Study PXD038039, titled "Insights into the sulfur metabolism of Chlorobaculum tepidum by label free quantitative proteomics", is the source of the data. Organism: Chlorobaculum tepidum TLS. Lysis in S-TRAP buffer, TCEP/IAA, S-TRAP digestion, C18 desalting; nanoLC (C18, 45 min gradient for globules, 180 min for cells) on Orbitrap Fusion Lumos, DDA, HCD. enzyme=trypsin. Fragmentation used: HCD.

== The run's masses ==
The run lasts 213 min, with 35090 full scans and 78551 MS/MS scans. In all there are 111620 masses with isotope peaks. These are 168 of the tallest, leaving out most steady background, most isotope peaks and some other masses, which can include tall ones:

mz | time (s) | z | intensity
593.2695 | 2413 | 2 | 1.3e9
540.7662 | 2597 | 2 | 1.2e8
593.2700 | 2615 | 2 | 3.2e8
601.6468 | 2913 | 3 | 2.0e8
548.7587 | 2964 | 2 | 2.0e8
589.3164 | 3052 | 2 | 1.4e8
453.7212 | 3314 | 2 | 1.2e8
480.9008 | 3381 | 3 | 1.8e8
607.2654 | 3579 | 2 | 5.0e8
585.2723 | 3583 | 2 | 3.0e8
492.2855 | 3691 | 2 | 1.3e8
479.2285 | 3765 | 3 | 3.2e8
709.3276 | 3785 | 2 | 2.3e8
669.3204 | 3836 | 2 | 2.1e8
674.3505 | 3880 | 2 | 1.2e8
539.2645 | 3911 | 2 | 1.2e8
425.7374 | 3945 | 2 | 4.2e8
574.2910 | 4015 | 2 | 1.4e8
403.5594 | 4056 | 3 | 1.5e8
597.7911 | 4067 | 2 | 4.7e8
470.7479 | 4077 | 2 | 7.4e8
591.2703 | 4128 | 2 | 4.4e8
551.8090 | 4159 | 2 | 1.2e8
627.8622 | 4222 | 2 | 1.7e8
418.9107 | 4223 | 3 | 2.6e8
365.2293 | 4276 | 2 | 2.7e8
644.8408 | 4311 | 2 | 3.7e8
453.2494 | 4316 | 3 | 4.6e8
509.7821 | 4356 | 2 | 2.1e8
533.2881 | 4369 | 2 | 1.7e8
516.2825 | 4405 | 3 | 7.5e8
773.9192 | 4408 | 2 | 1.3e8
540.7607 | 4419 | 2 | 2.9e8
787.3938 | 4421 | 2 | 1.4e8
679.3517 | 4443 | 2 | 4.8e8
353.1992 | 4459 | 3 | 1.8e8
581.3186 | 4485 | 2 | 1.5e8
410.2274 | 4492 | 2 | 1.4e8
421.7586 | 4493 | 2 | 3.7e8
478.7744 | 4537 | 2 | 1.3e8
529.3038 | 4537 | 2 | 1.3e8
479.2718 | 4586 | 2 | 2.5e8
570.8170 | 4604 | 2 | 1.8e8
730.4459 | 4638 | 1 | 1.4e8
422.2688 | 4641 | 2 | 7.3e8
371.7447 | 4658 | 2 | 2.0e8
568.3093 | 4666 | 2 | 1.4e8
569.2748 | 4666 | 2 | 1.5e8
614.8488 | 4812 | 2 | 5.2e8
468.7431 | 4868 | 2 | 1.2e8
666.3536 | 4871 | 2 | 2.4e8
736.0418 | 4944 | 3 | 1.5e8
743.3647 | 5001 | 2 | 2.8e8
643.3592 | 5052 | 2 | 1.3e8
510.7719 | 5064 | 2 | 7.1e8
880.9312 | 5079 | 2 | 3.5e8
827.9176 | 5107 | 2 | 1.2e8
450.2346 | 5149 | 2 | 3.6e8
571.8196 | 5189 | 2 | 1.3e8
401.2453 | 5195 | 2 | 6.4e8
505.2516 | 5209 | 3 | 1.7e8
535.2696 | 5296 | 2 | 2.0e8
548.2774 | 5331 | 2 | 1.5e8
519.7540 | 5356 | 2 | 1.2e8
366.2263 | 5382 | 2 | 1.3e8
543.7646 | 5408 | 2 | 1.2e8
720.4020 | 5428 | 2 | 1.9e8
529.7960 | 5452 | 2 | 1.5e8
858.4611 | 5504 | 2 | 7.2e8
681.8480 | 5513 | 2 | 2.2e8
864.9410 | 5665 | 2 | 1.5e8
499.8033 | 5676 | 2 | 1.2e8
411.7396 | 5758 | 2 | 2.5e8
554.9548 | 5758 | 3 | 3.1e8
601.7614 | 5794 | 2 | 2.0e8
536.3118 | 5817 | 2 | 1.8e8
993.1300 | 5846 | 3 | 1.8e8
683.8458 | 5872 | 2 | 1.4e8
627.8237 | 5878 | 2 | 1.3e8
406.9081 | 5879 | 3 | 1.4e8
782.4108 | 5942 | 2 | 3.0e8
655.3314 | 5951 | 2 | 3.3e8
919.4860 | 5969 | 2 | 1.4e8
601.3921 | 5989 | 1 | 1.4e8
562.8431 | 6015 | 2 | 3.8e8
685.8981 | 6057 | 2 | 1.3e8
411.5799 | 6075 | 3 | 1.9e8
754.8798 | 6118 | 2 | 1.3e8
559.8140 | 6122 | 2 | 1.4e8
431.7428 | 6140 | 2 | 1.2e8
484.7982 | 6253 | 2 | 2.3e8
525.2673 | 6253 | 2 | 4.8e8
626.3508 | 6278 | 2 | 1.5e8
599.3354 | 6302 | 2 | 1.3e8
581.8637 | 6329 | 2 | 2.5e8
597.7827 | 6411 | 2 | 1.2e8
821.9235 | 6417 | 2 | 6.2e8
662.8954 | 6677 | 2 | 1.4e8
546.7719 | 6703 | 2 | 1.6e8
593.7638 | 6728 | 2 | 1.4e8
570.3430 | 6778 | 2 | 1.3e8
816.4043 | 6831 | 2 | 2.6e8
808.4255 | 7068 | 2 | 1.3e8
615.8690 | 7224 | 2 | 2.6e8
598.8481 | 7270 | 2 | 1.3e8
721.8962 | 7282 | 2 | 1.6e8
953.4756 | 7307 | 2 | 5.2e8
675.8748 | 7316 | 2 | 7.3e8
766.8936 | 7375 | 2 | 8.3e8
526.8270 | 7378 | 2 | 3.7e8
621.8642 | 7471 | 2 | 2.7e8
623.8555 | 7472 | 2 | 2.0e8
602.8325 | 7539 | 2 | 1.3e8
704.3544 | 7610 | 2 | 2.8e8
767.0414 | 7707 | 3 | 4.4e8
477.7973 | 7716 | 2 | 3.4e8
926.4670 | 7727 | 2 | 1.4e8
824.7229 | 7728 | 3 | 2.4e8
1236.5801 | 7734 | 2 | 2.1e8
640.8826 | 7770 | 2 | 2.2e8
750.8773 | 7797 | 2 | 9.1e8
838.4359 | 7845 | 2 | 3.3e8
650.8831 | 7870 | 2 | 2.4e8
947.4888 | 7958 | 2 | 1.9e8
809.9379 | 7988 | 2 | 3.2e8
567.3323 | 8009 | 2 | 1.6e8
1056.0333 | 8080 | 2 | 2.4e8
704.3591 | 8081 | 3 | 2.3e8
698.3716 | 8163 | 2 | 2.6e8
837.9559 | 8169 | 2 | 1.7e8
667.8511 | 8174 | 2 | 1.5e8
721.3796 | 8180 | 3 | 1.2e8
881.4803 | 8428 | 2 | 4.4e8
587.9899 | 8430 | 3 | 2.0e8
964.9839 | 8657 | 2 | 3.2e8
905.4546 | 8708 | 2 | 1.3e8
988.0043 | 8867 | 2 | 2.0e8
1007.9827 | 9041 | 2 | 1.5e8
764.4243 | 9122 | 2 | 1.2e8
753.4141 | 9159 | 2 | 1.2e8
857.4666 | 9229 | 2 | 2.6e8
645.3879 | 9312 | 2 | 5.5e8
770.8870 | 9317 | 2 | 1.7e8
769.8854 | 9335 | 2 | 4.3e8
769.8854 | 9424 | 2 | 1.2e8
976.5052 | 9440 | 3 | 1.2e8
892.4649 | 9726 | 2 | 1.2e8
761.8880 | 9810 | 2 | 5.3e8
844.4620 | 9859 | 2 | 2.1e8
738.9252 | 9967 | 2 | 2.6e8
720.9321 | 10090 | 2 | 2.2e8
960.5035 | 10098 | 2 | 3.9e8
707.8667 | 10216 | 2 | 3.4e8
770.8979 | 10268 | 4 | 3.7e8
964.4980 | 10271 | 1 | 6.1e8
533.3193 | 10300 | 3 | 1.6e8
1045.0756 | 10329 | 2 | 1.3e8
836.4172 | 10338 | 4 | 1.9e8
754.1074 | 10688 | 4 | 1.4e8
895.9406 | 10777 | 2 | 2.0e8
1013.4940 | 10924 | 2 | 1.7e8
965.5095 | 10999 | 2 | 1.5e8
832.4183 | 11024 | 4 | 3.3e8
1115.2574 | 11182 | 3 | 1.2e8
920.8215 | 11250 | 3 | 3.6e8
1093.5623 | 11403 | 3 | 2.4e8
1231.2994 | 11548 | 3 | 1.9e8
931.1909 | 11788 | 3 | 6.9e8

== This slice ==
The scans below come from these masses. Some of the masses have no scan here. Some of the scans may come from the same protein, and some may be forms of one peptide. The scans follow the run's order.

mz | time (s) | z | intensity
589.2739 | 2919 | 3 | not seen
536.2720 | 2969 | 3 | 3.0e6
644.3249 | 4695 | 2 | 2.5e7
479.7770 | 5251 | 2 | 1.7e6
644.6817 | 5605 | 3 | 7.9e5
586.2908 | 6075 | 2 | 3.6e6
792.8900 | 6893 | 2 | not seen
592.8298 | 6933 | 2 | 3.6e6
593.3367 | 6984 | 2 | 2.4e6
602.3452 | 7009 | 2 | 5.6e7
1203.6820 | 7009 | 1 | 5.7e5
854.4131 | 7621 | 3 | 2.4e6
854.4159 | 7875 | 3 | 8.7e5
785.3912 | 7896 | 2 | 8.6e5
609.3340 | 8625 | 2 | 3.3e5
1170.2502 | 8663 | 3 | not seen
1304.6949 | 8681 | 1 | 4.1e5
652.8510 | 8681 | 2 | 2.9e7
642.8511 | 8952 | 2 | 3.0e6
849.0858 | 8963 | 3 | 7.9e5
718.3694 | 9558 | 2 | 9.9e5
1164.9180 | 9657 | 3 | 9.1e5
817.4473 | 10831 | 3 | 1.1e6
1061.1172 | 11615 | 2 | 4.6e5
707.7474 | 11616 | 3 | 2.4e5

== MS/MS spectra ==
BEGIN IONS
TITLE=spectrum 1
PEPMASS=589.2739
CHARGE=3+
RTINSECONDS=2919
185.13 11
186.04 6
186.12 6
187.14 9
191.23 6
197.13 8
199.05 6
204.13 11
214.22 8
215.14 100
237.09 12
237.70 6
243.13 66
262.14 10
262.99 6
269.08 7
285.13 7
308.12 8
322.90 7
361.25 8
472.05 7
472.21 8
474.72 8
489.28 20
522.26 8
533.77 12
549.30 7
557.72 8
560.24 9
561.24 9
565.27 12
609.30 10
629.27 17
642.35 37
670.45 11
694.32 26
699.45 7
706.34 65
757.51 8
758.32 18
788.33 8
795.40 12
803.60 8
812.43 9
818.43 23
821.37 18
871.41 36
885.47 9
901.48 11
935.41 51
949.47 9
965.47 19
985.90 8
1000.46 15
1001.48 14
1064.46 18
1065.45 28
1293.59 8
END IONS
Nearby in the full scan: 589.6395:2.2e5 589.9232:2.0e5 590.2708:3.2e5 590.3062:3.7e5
Candidate: unidentified
A peptide near this m/z would explain some peaks: IENDPSM[Oxidation]LDK, charge 2, m/z 589.27; its peaks: b2 243.13, y2 262.14, b4 472.21, y4 522.26, y6 706.34, y7 821.37, y8 935.41, y9 1064.46

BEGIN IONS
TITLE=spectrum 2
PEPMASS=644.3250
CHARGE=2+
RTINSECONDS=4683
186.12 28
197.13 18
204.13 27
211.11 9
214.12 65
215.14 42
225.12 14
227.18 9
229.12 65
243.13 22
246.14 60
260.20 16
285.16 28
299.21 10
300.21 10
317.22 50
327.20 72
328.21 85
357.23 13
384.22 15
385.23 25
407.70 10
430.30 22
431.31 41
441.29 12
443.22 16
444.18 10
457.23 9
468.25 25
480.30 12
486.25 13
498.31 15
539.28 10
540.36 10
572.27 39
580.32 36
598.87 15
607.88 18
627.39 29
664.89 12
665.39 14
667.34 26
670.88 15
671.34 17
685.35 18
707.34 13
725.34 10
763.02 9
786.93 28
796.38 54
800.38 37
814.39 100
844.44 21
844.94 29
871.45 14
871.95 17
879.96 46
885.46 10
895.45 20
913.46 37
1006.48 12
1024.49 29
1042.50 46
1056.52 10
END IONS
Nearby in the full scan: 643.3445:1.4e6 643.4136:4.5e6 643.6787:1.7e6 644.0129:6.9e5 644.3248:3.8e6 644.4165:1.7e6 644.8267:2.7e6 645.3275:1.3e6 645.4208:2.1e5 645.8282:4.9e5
Candidate: ELKDAGAEVELN
Match confidence: 99%
Peak annotations:
* 246.14 = y2
* 243.13 = b2
* 486.25 = b4
* 685.35 = b7
* 814.39 = b8
* 407.70 = b8(2+)
* 913.46 = b9
* 457.23 = b9(2+)
* 1042.50 = b10
* 229.12 = y2-NH3
* 225.12 = b2-H2O
* 468.25 = b4-H2O
* 539.28 = b5-H2O
* 667.34 = b7-H2O
* 796.38 = b8-H2O
* 895.45 = b9-H2O
* 1024.49 = b10-H2O
* 215.14 = a2
* 885.46 = a9

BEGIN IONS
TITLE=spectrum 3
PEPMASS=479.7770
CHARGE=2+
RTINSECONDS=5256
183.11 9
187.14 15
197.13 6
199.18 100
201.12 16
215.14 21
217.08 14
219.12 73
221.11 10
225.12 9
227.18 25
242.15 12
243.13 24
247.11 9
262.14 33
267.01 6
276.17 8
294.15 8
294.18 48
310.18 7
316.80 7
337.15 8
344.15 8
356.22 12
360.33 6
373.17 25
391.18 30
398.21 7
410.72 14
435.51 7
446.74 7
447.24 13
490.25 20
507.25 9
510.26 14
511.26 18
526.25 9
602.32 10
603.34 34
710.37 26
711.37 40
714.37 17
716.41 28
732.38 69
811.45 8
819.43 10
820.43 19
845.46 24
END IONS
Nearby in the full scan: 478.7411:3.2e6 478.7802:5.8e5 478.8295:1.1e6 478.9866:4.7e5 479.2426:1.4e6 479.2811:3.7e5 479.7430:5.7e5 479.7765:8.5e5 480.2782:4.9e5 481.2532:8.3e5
Candidate: IIELVEDK
Match confidence: 99%
Peak annotations:
* 262.14 = y2
* 391.18 = y3
* 490.25 = y4
* 603.34 = y5
* 732.38 = y6
* 845.46 = y7
* 227.18 = b2
* 356.22 = b3
* 373.17 = y3-H2O
* 714.37 = y6-H2O
* 199.18 = a2
* 215.14 = internal-IE-CO
* 225.12 = internal-IE-H2O
* 243.13 = internal-IE
* 344.15 = internal-VED

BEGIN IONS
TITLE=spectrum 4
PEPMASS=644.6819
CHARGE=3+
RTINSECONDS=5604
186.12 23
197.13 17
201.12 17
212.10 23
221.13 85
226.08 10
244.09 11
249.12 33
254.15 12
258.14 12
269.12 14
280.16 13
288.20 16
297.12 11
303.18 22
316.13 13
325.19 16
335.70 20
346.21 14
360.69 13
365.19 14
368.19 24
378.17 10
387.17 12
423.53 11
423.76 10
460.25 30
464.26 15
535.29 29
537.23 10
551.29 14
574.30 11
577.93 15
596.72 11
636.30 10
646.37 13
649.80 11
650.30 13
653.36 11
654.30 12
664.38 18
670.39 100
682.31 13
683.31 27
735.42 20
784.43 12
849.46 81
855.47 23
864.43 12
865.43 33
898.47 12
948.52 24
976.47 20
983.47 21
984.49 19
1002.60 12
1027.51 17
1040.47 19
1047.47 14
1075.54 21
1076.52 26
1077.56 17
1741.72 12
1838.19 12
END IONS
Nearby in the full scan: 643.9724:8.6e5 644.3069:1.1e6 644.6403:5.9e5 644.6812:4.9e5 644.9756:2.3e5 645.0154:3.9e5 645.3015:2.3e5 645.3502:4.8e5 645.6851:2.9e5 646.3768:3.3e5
Candidate: VGAHVSIAGGVENAPLNAQK
Match confidence: 99%
Peak annotations:
* 346.21 = y3
* 460.25 = y4
* 670.39 = y6
* 335.70 = y6(2+)
* 855.47 = y8
* 784.43 = y16(2+)
* 365.19 = b4
* 464.26 = b5
* 551.29 = b6
* 664.38 = b7
* 735.42 = b8
* 849.46 = b10
* 948.52 = b11
* 1077.56 = b12
* 258.14 = y2-NH3
* 653.36 = y6-NH3
* 646.37 = b7-H2O
* 325.19 = internal-PLN

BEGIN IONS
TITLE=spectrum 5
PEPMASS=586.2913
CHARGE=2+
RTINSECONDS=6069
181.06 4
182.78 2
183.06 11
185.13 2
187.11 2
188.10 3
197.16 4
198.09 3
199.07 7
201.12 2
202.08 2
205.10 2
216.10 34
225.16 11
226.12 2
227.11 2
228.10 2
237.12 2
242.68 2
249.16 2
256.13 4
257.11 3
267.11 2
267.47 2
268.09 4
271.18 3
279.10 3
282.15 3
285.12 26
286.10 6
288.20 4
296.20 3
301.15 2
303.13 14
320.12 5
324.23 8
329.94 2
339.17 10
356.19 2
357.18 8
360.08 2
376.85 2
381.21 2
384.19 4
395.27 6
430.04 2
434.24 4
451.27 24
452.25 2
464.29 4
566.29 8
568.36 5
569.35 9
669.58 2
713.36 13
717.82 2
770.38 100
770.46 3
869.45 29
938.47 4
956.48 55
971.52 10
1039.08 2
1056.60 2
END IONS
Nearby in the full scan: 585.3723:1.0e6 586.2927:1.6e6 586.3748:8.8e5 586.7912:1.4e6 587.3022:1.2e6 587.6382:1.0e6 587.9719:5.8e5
Candidate: TNSVGFDYLR
Match confidence: 99%
Peak annotations:
* 288.20 = y2
* 451.27 = y3
* 566.29 = y4
* 713.36 = y5
* 770.38 = y6
* 869.45 = y7
* 956.48 = y8
* 216.10 = b2
* 303.13 = b3
* 271.18 = y2-NH3
* 434.24 = y3-NH3
* 938.47 = y8-H2O
* 198.09 = b2-H2O
* 199.07 = b2-NH3
* 285.12 = b3-H2O
* 286.10 = b3-NH3
* 384.19 = b4-H2O
* 188.10 = a2
* 187.11 = internal-SV
* 202.08 = internal-NS
* 205.10 = internal-GF
* 279.10 = internal-DY
* 301.15 = internal-NSV
* 320.12 = internal-GFD

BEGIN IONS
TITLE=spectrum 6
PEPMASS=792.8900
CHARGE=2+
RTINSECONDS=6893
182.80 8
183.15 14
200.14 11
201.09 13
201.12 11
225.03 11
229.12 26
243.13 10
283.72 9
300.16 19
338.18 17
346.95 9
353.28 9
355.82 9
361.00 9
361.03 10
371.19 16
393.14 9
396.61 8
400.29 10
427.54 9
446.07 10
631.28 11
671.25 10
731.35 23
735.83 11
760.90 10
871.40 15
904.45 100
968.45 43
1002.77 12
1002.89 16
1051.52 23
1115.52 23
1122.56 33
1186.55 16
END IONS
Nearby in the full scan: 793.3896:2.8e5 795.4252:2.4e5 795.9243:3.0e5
Candidate: VAVEAFPM[Oxidation]SVAEYR
Match confidence: 90%
Peak annotations:
* 338.18 = y2
* 871.40 = y7
* 968.45 = y8
* 1115.52 = y9
* 1186.55 = y10
* 904.45 = y8-CH4SO
* 1051.52 = y9-CH4SO
* 1122.56 = y10-CH4SO

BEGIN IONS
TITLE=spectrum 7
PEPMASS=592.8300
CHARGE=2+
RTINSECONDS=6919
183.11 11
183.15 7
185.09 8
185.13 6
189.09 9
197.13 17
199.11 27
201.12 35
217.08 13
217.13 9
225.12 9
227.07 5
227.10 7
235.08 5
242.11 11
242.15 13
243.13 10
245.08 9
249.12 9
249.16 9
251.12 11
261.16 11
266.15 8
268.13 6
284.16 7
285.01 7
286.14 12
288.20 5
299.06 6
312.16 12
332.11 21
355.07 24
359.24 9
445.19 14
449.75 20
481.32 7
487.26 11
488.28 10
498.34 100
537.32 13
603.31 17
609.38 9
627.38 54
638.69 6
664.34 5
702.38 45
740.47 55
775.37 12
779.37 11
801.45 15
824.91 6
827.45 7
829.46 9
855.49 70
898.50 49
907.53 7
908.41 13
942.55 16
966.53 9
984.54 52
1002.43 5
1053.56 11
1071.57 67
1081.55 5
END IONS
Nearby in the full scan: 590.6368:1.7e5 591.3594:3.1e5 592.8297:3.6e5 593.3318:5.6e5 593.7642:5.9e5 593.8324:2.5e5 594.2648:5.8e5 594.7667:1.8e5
Candidate: LSEDIEPLLR
Match confidence: 99%
Peak annotations:
* 288.20 = y2
* 498.34 = y4
* 627.38 = y5
* 740.47 = y6
* 855.49 = y7
* 984.54 = y8
* 1071.57 = y9
* 201.12 = b2
* 445.19 = b4
* 481.32 = y4-NH3
* 609.38 = y5-H2O
* 966.53 = y8-H2O
* 1053.56 = y9-H2O
* 183.11 = b2-H2O
* 312.16 = b3-H2O
* 189.09 = internal-SE-CO
* 199.11 = internal-EP-CO
* 217.08 = internal-SE
* 225.12 = internal-IE-H2O
* 227.07 = internal-ED-H2O
* 227.10 = internal-EP
* 243.13 = internal-IE
* 245.08 = internal-ED
* 332.11 = internal-SED

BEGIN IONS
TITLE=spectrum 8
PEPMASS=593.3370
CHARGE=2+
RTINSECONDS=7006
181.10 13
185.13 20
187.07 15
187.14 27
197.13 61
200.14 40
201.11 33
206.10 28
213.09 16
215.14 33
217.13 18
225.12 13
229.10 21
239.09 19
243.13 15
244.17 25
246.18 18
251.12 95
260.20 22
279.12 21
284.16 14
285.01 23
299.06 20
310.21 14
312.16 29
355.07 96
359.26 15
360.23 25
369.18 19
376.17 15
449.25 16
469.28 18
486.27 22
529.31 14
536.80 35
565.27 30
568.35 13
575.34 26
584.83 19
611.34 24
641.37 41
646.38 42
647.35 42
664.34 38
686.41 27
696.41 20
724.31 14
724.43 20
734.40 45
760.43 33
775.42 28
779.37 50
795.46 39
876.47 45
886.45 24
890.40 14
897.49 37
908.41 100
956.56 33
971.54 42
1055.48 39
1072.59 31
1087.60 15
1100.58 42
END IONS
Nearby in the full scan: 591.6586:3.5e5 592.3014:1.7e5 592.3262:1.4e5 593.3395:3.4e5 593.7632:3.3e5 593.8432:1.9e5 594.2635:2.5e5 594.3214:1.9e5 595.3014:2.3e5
Candidate: LTLT[Dehydrated]EASELVK
Match confidence: 30%
Alternative assignments: LT[Dehydrated]LTEASELVK (prob. 10%)
Peak annotations for the first candidate:
* 246.18 = y2
* 359.26 = y3
* 575.34 = y5
* 646.38 = y6
* 775.42 = y7
* 971.54 = y9
* 486.27 = y9(2+)
* 1072.59 = y10
* 536.80 = y10(2+)
* 215.14 = b2
* 611.34 = b6
* 197.13 = b2-H2O
* 310.21 = b3-H2O
* 187.14 = a2
* 584.83 = precursor-NH3(2+)

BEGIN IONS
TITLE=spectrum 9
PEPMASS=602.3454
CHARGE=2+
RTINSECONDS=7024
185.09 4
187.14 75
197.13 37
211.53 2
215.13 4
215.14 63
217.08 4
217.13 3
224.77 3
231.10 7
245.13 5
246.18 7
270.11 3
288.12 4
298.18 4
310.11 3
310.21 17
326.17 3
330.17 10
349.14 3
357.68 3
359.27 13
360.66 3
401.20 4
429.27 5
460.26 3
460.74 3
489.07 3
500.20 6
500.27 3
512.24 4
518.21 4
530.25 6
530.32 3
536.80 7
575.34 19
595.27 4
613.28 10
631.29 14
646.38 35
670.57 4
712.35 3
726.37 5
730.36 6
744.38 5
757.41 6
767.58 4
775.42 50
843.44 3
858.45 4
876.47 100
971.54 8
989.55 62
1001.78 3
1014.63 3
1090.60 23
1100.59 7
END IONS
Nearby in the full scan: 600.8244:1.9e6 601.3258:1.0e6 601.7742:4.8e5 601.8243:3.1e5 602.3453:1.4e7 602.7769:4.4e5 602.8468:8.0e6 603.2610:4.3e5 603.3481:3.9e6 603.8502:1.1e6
Candidate: LTLTEASELVK
Match confidence: 99%
Peak annotations:
* 246.18 = y2
* 359.27 = y3
* 575.34 = y5
* 646.38 = y6
* 775.42 = y7
* 876.47 = y8
* 989.55 = y9
* 1090.60 = y10
* 215.14 = b2
* 429.27 = b4
* 757.41 = y7-H2O
* 858.45 = y8-H2O
* 971.54 = y9-H2O
* 536.80 = y10-H2O(2+)
* 197.13 = b2-H2O
* 310.21 = b3-H2O
* 187.14 = a2
* 217.08 = internal-SE
* 231.10 = internal-TE
* 270.11 = internal-EAS-H2O
* 288.12 = internal-EAS
* 330.17 = internal-SEL
* 401.20 = internal-ASEL

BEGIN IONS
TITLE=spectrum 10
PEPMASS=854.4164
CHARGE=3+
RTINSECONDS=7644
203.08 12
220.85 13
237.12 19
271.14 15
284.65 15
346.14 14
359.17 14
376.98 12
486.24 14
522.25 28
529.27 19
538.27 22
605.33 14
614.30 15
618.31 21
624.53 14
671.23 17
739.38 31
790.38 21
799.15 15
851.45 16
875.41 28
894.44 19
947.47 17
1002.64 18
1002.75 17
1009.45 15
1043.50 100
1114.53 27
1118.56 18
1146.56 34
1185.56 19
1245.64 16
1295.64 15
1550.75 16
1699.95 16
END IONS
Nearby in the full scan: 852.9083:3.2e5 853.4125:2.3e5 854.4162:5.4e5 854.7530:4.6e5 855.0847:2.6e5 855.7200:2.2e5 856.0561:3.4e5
Candidate: FGVSAAPAVM[Oxidation]AGAVMAAPAGEAAAAEEK
Match confidence: 90%
Peak annotations:
* 618.31 = y6
* 875.41 = y9
* 1043.50 = y11
* 522.25 = y11(2+)
* 1114.53 = y12
* 947.47 = b10
* 1146.56 = b13
* 1245.64 = b14
* 529.27 = y5-H2O
* 1118.56 = a13
* 203.08 = internal-MA
* 359.17 = internal-GAVM
* 486.24 = internal-PAVM[Oxidation]A

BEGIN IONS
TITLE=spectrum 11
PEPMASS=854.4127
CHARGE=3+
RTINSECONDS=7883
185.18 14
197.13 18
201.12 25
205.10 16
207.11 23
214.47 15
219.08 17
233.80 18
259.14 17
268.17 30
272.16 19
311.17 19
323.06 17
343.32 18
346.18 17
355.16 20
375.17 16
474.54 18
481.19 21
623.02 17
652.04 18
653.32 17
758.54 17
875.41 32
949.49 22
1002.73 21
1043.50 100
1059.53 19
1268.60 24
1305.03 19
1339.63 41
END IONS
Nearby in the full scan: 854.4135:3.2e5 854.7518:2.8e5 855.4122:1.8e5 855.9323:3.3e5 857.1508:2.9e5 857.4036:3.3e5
Candidate: FGVSAAPAVMAGAVM[Oxidation]AAPAGEAAAAEEK
Match confidence: 40%
Alternative assignments: FGVSAAPAVM[Oxidation]AGAVMAAPAGEAAAAEEK (prob. 15%)
Peak annotations for the first candidate:
* 875.41 = y9
* 1043.50 = y11
* 205.10 = b2
* 1059.53 = b12
* 268.17 = internal-PAV
* 311.17 = internal-AAPA
* 355.16 = internal-PAGE
* 375.17 = internal-GAVM[Oxidation]

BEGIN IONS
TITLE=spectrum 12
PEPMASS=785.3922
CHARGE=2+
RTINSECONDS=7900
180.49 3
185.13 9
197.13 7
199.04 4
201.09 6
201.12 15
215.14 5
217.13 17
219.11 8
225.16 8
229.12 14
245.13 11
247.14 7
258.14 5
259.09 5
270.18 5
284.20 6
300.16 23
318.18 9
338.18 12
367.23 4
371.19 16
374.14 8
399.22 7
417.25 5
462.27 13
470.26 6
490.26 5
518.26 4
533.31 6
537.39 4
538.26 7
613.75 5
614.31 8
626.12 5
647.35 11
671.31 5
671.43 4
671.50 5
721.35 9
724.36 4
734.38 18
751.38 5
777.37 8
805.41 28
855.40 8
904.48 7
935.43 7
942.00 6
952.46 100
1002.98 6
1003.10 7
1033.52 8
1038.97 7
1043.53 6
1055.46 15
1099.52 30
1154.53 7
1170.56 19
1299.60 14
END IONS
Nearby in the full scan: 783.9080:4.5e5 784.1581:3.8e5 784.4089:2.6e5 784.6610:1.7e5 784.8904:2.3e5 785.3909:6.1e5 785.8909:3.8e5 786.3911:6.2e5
Candidate: VAVEAFPMSVAEYR at M+1
Match confidence: 99%
Peak annotations:
* 338.18 = y2
* 538.26 = y4
* 724.36 = y6
* 855.40 = y7
* 952.46 = y8
* 1099.52 = y9
* 1170.56 = y10
* 1299.60 = y11
* 270.18 = b3
* 399.22 = b4
* 470.26 = b5
* 935.43 = y8-NH3
* 258.14 = internal-SVA
* 300.16 = internal-AVE
* 371.19 = internal-AVEA

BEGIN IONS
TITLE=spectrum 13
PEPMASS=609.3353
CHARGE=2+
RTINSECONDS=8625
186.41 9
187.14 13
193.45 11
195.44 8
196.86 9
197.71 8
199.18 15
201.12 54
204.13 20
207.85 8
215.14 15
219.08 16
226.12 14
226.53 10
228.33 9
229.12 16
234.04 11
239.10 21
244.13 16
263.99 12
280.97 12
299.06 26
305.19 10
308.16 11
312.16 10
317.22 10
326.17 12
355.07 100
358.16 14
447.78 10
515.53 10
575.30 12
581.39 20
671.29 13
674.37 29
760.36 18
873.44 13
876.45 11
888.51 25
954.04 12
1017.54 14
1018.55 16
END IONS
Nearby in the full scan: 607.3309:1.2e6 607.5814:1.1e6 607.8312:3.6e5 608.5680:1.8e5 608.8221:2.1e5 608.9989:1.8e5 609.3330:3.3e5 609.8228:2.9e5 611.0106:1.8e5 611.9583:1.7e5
Candidate: SIETLVEEIGK
Match confidence: 99%
Peak annotations:
* 204.13 = y2
* 317.22 = y3
* 575.30 = y5
* 674.37 = y6
* 888.51 = y8
* 1017.54 = y9
* 201.12 = b2
* 312.16 = b3-H2O
* 358.16 = internal-VEE
* 1018.55 = y9 13C

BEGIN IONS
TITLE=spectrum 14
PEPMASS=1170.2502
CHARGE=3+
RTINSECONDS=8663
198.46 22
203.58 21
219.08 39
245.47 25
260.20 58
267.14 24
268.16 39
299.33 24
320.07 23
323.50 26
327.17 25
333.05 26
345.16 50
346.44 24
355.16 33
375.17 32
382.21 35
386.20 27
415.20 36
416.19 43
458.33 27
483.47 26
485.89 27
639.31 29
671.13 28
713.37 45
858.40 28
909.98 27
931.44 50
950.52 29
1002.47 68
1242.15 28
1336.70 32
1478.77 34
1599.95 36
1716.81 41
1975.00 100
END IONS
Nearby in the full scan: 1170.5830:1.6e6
Candidate: FGVSAAPAVM[Oxidation]AGAVM[Oxidation]AAPAGEAAAAEEKTEFDVVLK
Match confidence: 60%
Peak annotations:
* 260.20 = y2
* 458.33 = y4
* 950.52 = y8
* 1336.70 = y11
* 1478.77 = y13
* 1975.00 = y19
* 268.16 = internal-PAV
* 327.17 = internal-SAAP
* 355.16 = internal-PAGE
* 415.20 = internal-PAVM[Oxidation]

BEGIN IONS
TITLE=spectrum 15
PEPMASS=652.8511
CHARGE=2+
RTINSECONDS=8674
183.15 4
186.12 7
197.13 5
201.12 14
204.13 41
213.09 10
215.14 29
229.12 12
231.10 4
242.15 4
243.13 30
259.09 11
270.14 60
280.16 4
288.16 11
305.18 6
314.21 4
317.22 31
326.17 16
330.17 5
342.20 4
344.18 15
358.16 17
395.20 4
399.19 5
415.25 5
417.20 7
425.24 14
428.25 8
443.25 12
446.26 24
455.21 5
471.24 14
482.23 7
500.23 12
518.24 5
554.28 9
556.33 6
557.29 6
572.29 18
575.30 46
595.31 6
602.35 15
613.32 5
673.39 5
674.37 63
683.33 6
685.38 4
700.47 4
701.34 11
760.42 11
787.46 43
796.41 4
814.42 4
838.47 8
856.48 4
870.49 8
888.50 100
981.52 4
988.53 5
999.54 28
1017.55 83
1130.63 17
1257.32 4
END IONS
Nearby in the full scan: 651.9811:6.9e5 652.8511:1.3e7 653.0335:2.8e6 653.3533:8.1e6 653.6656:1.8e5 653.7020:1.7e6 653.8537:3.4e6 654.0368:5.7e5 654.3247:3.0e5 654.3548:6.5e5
Relative to scan 13, this peptide measures about 87.03 Da heavier. The peaks in common include scan 13's y2, y3, y5, y6, y8 and y9. Shifted by that mass: scan 13's b2 to 288.16 (b3 here).
Candidate: SSIETLVEEIGK
Match confidence: 99%
Peak annotations:
* 204.13 = y2
* 317.22 = y3
* 446.26 = y4
* 575.30 = y5
* 674.37 = y6
* 787.46 = y7
* 888.50 = y8
* 1017.55 = y9
* 1130.63 = y10
* 288.16 = b3
* 417.20 = b4
* 518.24 = b5
* 186.12 = y2-H2O
* 428.25 = y4-H2O
* 557.29 = y5-H2O
* 870.49 = y8-H2O
* 999.54 = y9-H2O
* 270.14 = b3-H2O
* 399.19 = b4-H2O
* 500.23 = b5-H2O
* 613.32 = b6-H2O
* 197.13 = internal-TL-H2O
* 201.12 = internal-SI
* 213.09 = internal-ET-H2O
* 215.14 = internal-TL
* 229.12 = internal-VE
* 231.10 = internal-ET
* 259.09 = internal-EE
* 314.21 = internal-TLV
* 326.17 = internal-IET-H2O
* 342.20 = internal-LVE
* 344.18 = internal-IET
* 358.16 = internal-VEE
* 443.25 = internal-ETLV
* 471.24 = internal-LVEE
Further peaks fit a co-eluting peptide: ELSKVEGLLDLSAPTVTGK, charge 3, m/z 653.03; its peaks: b2 243.13, y3 305.18, b3 330.17, y6 602.35, y7 673.39, y8 760.42, b8 856.48, y10 988.53

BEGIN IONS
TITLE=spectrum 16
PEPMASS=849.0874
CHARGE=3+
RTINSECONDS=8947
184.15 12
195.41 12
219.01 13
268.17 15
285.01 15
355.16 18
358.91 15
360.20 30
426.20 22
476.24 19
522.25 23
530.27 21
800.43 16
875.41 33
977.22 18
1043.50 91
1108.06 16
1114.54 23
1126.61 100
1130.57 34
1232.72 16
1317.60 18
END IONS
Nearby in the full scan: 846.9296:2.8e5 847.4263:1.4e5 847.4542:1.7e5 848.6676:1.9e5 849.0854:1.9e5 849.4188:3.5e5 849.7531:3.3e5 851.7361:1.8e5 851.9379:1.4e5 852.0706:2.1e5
Relative to scan 10, this peptide measures about 15.99 Da lighter. Recurring here: that scan's y9, y11, y11(2+) and y12. Shifted by that mass: scan 10's b13 to 1130.57.
Candidate: FGVSAAPAVMAGAVMAAPAGEAAAAEEK
Match confidence: 60%
Peak annotations:
* 476.24 = y4
* 875.41 = y9
* 1043.50 = y11
* 522.25 = y11(2+)
* 1114.54 = y12
* 800.43 = b9
* 1130.57 = b13
* 268.17 = internal-PAV
* 355.16 = internal-PAGE
* 426.20 = internal-PAGEA

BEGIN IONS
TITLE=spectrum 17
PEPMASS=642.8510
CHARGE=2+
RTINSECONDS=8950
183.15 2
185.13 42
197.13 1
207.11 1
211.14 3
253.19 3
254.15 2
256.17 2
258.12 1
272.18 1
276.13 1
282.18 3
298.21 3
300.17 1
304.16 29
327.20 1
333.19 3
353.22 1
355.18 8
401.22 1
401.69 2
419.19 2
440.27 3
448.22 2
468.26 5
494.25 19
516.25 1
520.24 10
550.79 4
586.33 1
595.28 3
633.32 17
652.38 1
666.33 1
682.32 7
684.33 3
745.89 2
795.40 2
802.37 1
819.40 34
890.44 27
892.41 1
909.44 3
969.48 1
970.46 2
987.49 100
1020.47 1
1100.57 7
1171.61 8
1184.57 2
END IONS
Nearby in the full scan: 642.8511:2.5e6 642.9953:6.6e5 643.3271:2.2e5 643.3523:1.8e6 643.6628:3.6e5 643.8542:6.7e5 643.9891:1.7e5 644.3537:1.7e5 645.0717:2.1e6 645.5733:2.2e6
Candidate: IALPAWLTDER
Match confidence: 99%
Peak annotations:
* 304.16 = y2
* 419.19 = y3
* 520.24 = y4
* 633.32 = y5
* 819.40 = y6
* 890.44 = y7
* 987.49 = y8
* 494.25 = y8(2+)
* 1100.57 = y9
* 550.79 = y9(2+)
* 1171.61 = y10
* 185.13 = b2
* 298.21 = b3
* 652.38 = b6
* 802.37 = y6-NH3
* 401.69 = y6-NH3(2+)
* 969.48 = y8-H2O
* 970.46 = y8-NH3
* 183.15 = internal-LP-CO
* 211.14 = internal-LP
* 258.12 = internal-AW
* 272.18 = internal-WL-CO
* 282.18 = internal-ALP
* 300.17 = internal-WL
* 353.22 = internal-ALPA
* 355.18 = internal-PAW
* 401.22 = internal-WLT
* 468.26 = internal-LPAW
* 516.25 = internal-WLTD
* 684.33 = internal-PAWLTD

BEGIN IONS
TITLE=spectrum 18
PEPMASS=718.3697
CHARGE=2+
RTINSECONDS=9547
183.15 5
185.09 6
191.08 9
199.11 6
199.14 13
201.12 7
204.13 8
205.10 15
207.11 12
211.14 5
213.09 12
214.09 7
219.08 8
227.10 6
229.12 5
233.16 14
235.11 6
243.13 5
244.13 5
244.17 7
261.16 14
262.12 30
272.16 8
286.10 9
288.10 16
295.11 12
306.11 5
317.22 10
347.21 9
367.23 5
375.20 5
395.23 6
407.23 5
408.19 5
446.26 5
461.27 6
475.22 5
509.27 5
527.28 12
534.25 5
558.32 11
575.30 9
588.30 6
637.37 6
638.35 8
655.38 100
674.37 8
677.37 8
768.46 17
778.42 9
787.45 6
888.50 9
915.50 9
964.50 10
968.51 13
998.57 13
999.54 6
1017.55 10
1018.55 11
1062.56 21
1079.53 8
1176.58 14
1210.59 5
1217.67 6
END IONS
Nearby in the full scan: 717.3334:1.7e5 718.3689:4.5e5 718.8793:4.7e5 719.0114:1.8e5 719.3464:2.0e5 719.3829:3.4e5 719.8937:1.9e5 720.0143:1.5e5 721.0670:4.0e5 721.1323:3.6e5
Compared with scan 15, the neutral mass is about 131.04 Da heavier. Recurring here: scan 15's y2, y3, y4, y5, y6, y7, y8 and y9.
Candidate: MSSIETLVEEIGK
Match confidence: 99%
Peak annotations:
* 204.13 = y2
* 317.22 = y3
* 446.26 = y4
* 575.30 = y5
* 674.37 = y6
* 787.45 = y7
* 888.50 = y8
* 1017.55 = y9
* 509.27 = y9(2+)
* 1217.67 = y11
* 219.08 = b2
* 306.11 = b3
* 999.54 = y9-H2O
* 288.10 = b3-H2O
* 191.08 = a2
* 1018.55 = y9 13C
Further peaks fit a co-eluting peptide: GFGIFM[Oxidation]LPPSINK, charge 2, m/z 718.88; its peaks: b2 205.10, y2 261.16, b3 262.12, b4 375.20, y4 461.27, y5 558.32, y6 655.38, y7 768.46, y8 915.50, y9 1062.56

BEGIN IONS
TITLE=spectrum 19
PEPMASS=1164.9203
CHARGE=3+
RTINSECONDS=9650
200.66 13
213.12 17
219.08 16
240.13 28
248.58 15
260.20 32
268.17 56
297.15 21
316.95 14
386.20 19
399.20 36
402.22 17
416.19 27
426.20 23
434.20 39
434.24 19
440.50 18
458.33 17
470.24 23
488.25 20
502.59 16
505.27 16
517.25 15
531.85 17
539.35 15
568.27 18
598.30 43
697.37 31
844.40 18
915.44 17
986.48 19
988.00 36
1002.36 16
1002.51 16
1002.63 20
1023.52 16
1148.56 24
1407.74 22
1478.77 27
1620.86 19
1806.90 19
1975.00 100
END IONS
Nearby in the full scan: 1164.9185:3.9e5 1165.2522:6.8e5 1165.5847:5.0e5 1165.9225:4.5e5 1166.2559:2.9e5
Relative to scan 10, this peptide measures about 931.51 Da heavier. Moved by the same mass, divided by the ion's charge: that scan's y9 to 1806.90 (y17 here), y11 to 1975.00 (y19 here), y11(2+) to 988.00 (y19(2+) here).
Candidate: FGVSAAPAVMAGAVM[Oxidation]AAPAGEAAAAEEKTEFDVVLK
Match confidence: 70%
Alternative assignments: FGVSAAPAVM[Oxidation]AGAVMAAPAGEAAAAEEKTEFDVVLK (prob. 20%)
Peak annotations for the first candidate:
* 260.20 = y2
* 458.33 = y4
* 1407.74 = y12
* 1478.77 = y13
* 1620.86 = y15
* 1806.90 = y17
* 1975.00 = y19
* 988.00 = y19(2+)
* 1023.52 = y20(2+)
* 1002.51 = b11
* 240.13 = internal-AAP
* 268.17 = internal-PAV
* 297.15 = internal-APAG
* 399.20 = internal-PAVM
* 426.20 = internal-PAGEA
* 470.24 = internal-PAVMA

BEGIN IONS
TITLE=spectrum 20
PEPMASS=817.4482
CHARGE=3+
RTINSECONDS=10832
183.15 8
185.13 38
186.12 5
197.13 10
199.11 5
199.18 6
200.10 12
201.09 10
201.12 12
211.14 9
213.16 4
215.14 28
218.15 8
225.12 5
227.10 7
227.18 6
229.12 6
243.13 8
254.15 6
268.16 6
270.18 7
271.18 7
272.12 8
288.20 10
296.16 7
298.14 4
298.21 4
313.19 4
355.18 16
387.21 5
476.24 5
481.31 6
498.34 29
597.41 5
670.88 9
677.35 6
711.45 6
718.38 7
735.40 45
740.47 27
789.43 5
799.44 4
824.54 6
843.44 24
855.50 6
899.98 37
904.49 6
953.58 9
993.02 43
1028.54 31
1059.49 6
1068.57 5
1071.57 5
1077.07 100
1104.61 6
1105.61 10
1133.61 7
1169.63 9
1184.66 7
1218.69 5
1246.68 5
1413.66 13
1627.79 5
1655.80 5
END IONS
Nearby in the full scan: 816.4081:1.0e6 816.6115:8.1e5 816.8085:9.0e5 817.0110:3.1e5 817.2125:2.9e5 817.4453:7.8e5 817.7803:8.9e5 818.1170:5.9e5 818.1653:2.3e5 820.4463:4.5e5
Compared with scan 17, the neutral mass is about 1165.64 Da heavier. The peaks in common include that scan's b2 and b3. Shifted by that mass, divided by the ion's charge: scan 17's y8(2+) to 1077.07 (y18(2+) here), y9(2+) to 1133.61 (y19(2+) here).
Candidate: IALPAWLTDERLSEDIEPLLR
Match confidence: 99%
Peak annotations:
* 288.20 = y2
* 498.34 = y4
* 740.47 = y6
* 855.50 = y7
* 1071.57 = y9
* 1184.66 = y10
* 670.88 = y11(2+)
* 735.40 = y12(2+)
* 843.44 = y14(2+)
* 899.98 = y15(2+)
* 993.02 = y16(2+)
* 1028.54 = y17(2+)
* 1077.07 = y18(2+)
* 718.38 = y18(3+)
* 1133.61 = y19(2+)
* 185.13 = b2
* 298.21 = b3
* 271.18 = y2-NH3
* 481.31 = y4-NH3
* 183.15 = internal-LP-CO
* 197.13 = internal-LT-H2O
* 199.11 = internal-EP-CO
* 199.18 = internal-LL-CO
* 201.12 = internal-LS
* 211.14 = internal-LP
* 215.14 = internal-LT
* 225.12 = internal-IE-H2O
* 227.10 = internal-EP
* 227.18 = internal-LL
* 229.12 = internal-DI
* 243.13 = internal-IE
* 355.18 = internal-PAW

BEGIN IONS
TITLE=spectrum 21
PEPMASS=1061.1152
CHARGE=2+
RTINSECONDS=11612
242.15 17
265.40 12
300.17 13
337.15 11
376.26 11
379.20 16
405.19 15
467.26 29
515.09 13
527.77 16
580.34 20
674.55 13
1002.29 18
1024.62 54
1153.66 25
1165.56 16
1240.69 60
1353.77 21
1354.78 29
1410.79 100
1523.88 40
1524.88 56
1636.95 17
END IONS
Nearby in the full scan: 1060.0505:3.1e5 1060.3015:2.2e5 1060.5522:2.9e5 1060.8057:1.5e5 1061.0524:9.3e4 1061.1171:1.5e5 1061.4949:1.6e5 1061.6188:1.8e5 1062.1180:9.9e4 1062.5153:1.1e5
Candidate: SVGIGALLGLSEPVGEALAVLR
Match confidence: 90%
Peak annotations:
* 1024.62 = y10
* 1153.66 = y11
* 1240.69 = y12
* 1353.77 = y13
* 1410.79 = y14
* 1523.88 = y15
* 1636.95 = y16
* 467.26 = b6-H2O
* 580.34 = b7-H2O
* 242.15 = internal-IGA
* 1354.78 = y13 13C
* 1524.88 = y15 13C

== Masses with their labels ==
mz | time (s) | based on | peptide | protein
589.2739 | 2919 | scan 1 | no label | -
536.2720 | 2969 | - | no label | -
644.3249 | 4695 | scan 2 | ELKDAGAEVELN | rplL
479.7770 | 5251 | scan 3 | IIELVEDK | nfo
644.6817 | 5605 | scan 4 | VGAHVSIAGGVENAPLNAQK | nfo
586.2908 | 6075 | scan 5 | TNSVGFDYLR | thiH
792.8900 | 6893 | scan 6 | VAVEAFPM[Oxidation]SVAEYR | thiH
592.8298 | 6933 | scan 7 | LSEDIEPLLR | thiH
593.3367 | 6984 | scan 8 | LTLT[Dehydrated]EASELVK (only a guess) | rplL, if the peptide is right
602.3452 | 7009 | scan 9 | LTLTEASELVK | rplL
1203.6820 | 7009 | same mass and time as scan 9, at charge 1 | LTLTEASELVK | rplL
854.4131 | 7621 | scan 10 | FGVSAAPAVM[Oxidation]AGAVMAAPAGEAAAAEEK | rplL
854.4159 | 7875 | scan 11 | FGVSAAPAVMAGAVM[Oxidation]AAPAGEAAAAEEK (only a guess) | rplL, if the peptide is right
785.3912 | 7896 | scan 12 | VAVEAFPMSVAEYR at M+1 | thiH
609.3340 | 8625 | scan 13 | SIETLVEEIGK | rplL
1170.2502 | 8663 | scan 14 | FGVSAAPAVM[Oxidation]AGAVM[Oxidation]AAPAGEAAAAEEKTEFDVVLK (uncertain) | rplL, if the peptide is right
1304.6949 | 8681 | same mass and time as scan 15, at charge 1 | SSIETLVEEIGK | rplL
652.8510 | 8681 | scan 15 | SSIETLVEEIGK | rplL
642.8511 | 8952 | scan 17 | IALPAWLTDER | thiH
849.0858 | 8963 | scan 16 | FGVSAAPAVMAGAVMAAPAGEAAAAEEK (uncertain) | rplL, if the peptide is right
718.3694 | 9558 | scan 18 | MSSIETLVEEIGK | rplL
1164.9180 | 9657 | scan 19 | FGVSAAPAVMAGAVM[Oxidation]AAPAGEAAAAEEKTEFDVVLK (site uncertain) | rplL
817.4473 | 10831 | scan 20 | IALPAWLTDERLSEDIEPLLR | thiH
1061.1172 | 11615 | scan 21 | SVGIGALLGLSEPVGEALAVLR | thiH
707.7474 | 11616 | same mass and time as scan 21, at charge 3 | SVGIGALLGLSEPVGEALAVLR | thiH

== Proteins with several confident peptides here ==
- Scans 2, 9, 10, 13, 15, 18 and 19: 7 peptides of Large ribosomal subunit protein bL12 (rplL, Q8KG16). These scans cover residues 1-24, 30-65 and 115-126 of its 126 residues. Scans 8, 11, 14 and 16 may belong here too.
- Scans 3 and 4: 2 peptides of Probable endonuclease 4 (nfo, Q8KFL0). These scans cover residues 4-23 and 164-171 of its 281 residues.
- Scans 5, 6, 7, 12, 17, 20 and 21: 6 peptides of ThiH protein (thiH, Q8KEJ2). These scans cover residues 2-22, 108-117, 130-143 and 194-215 of its 355 residues.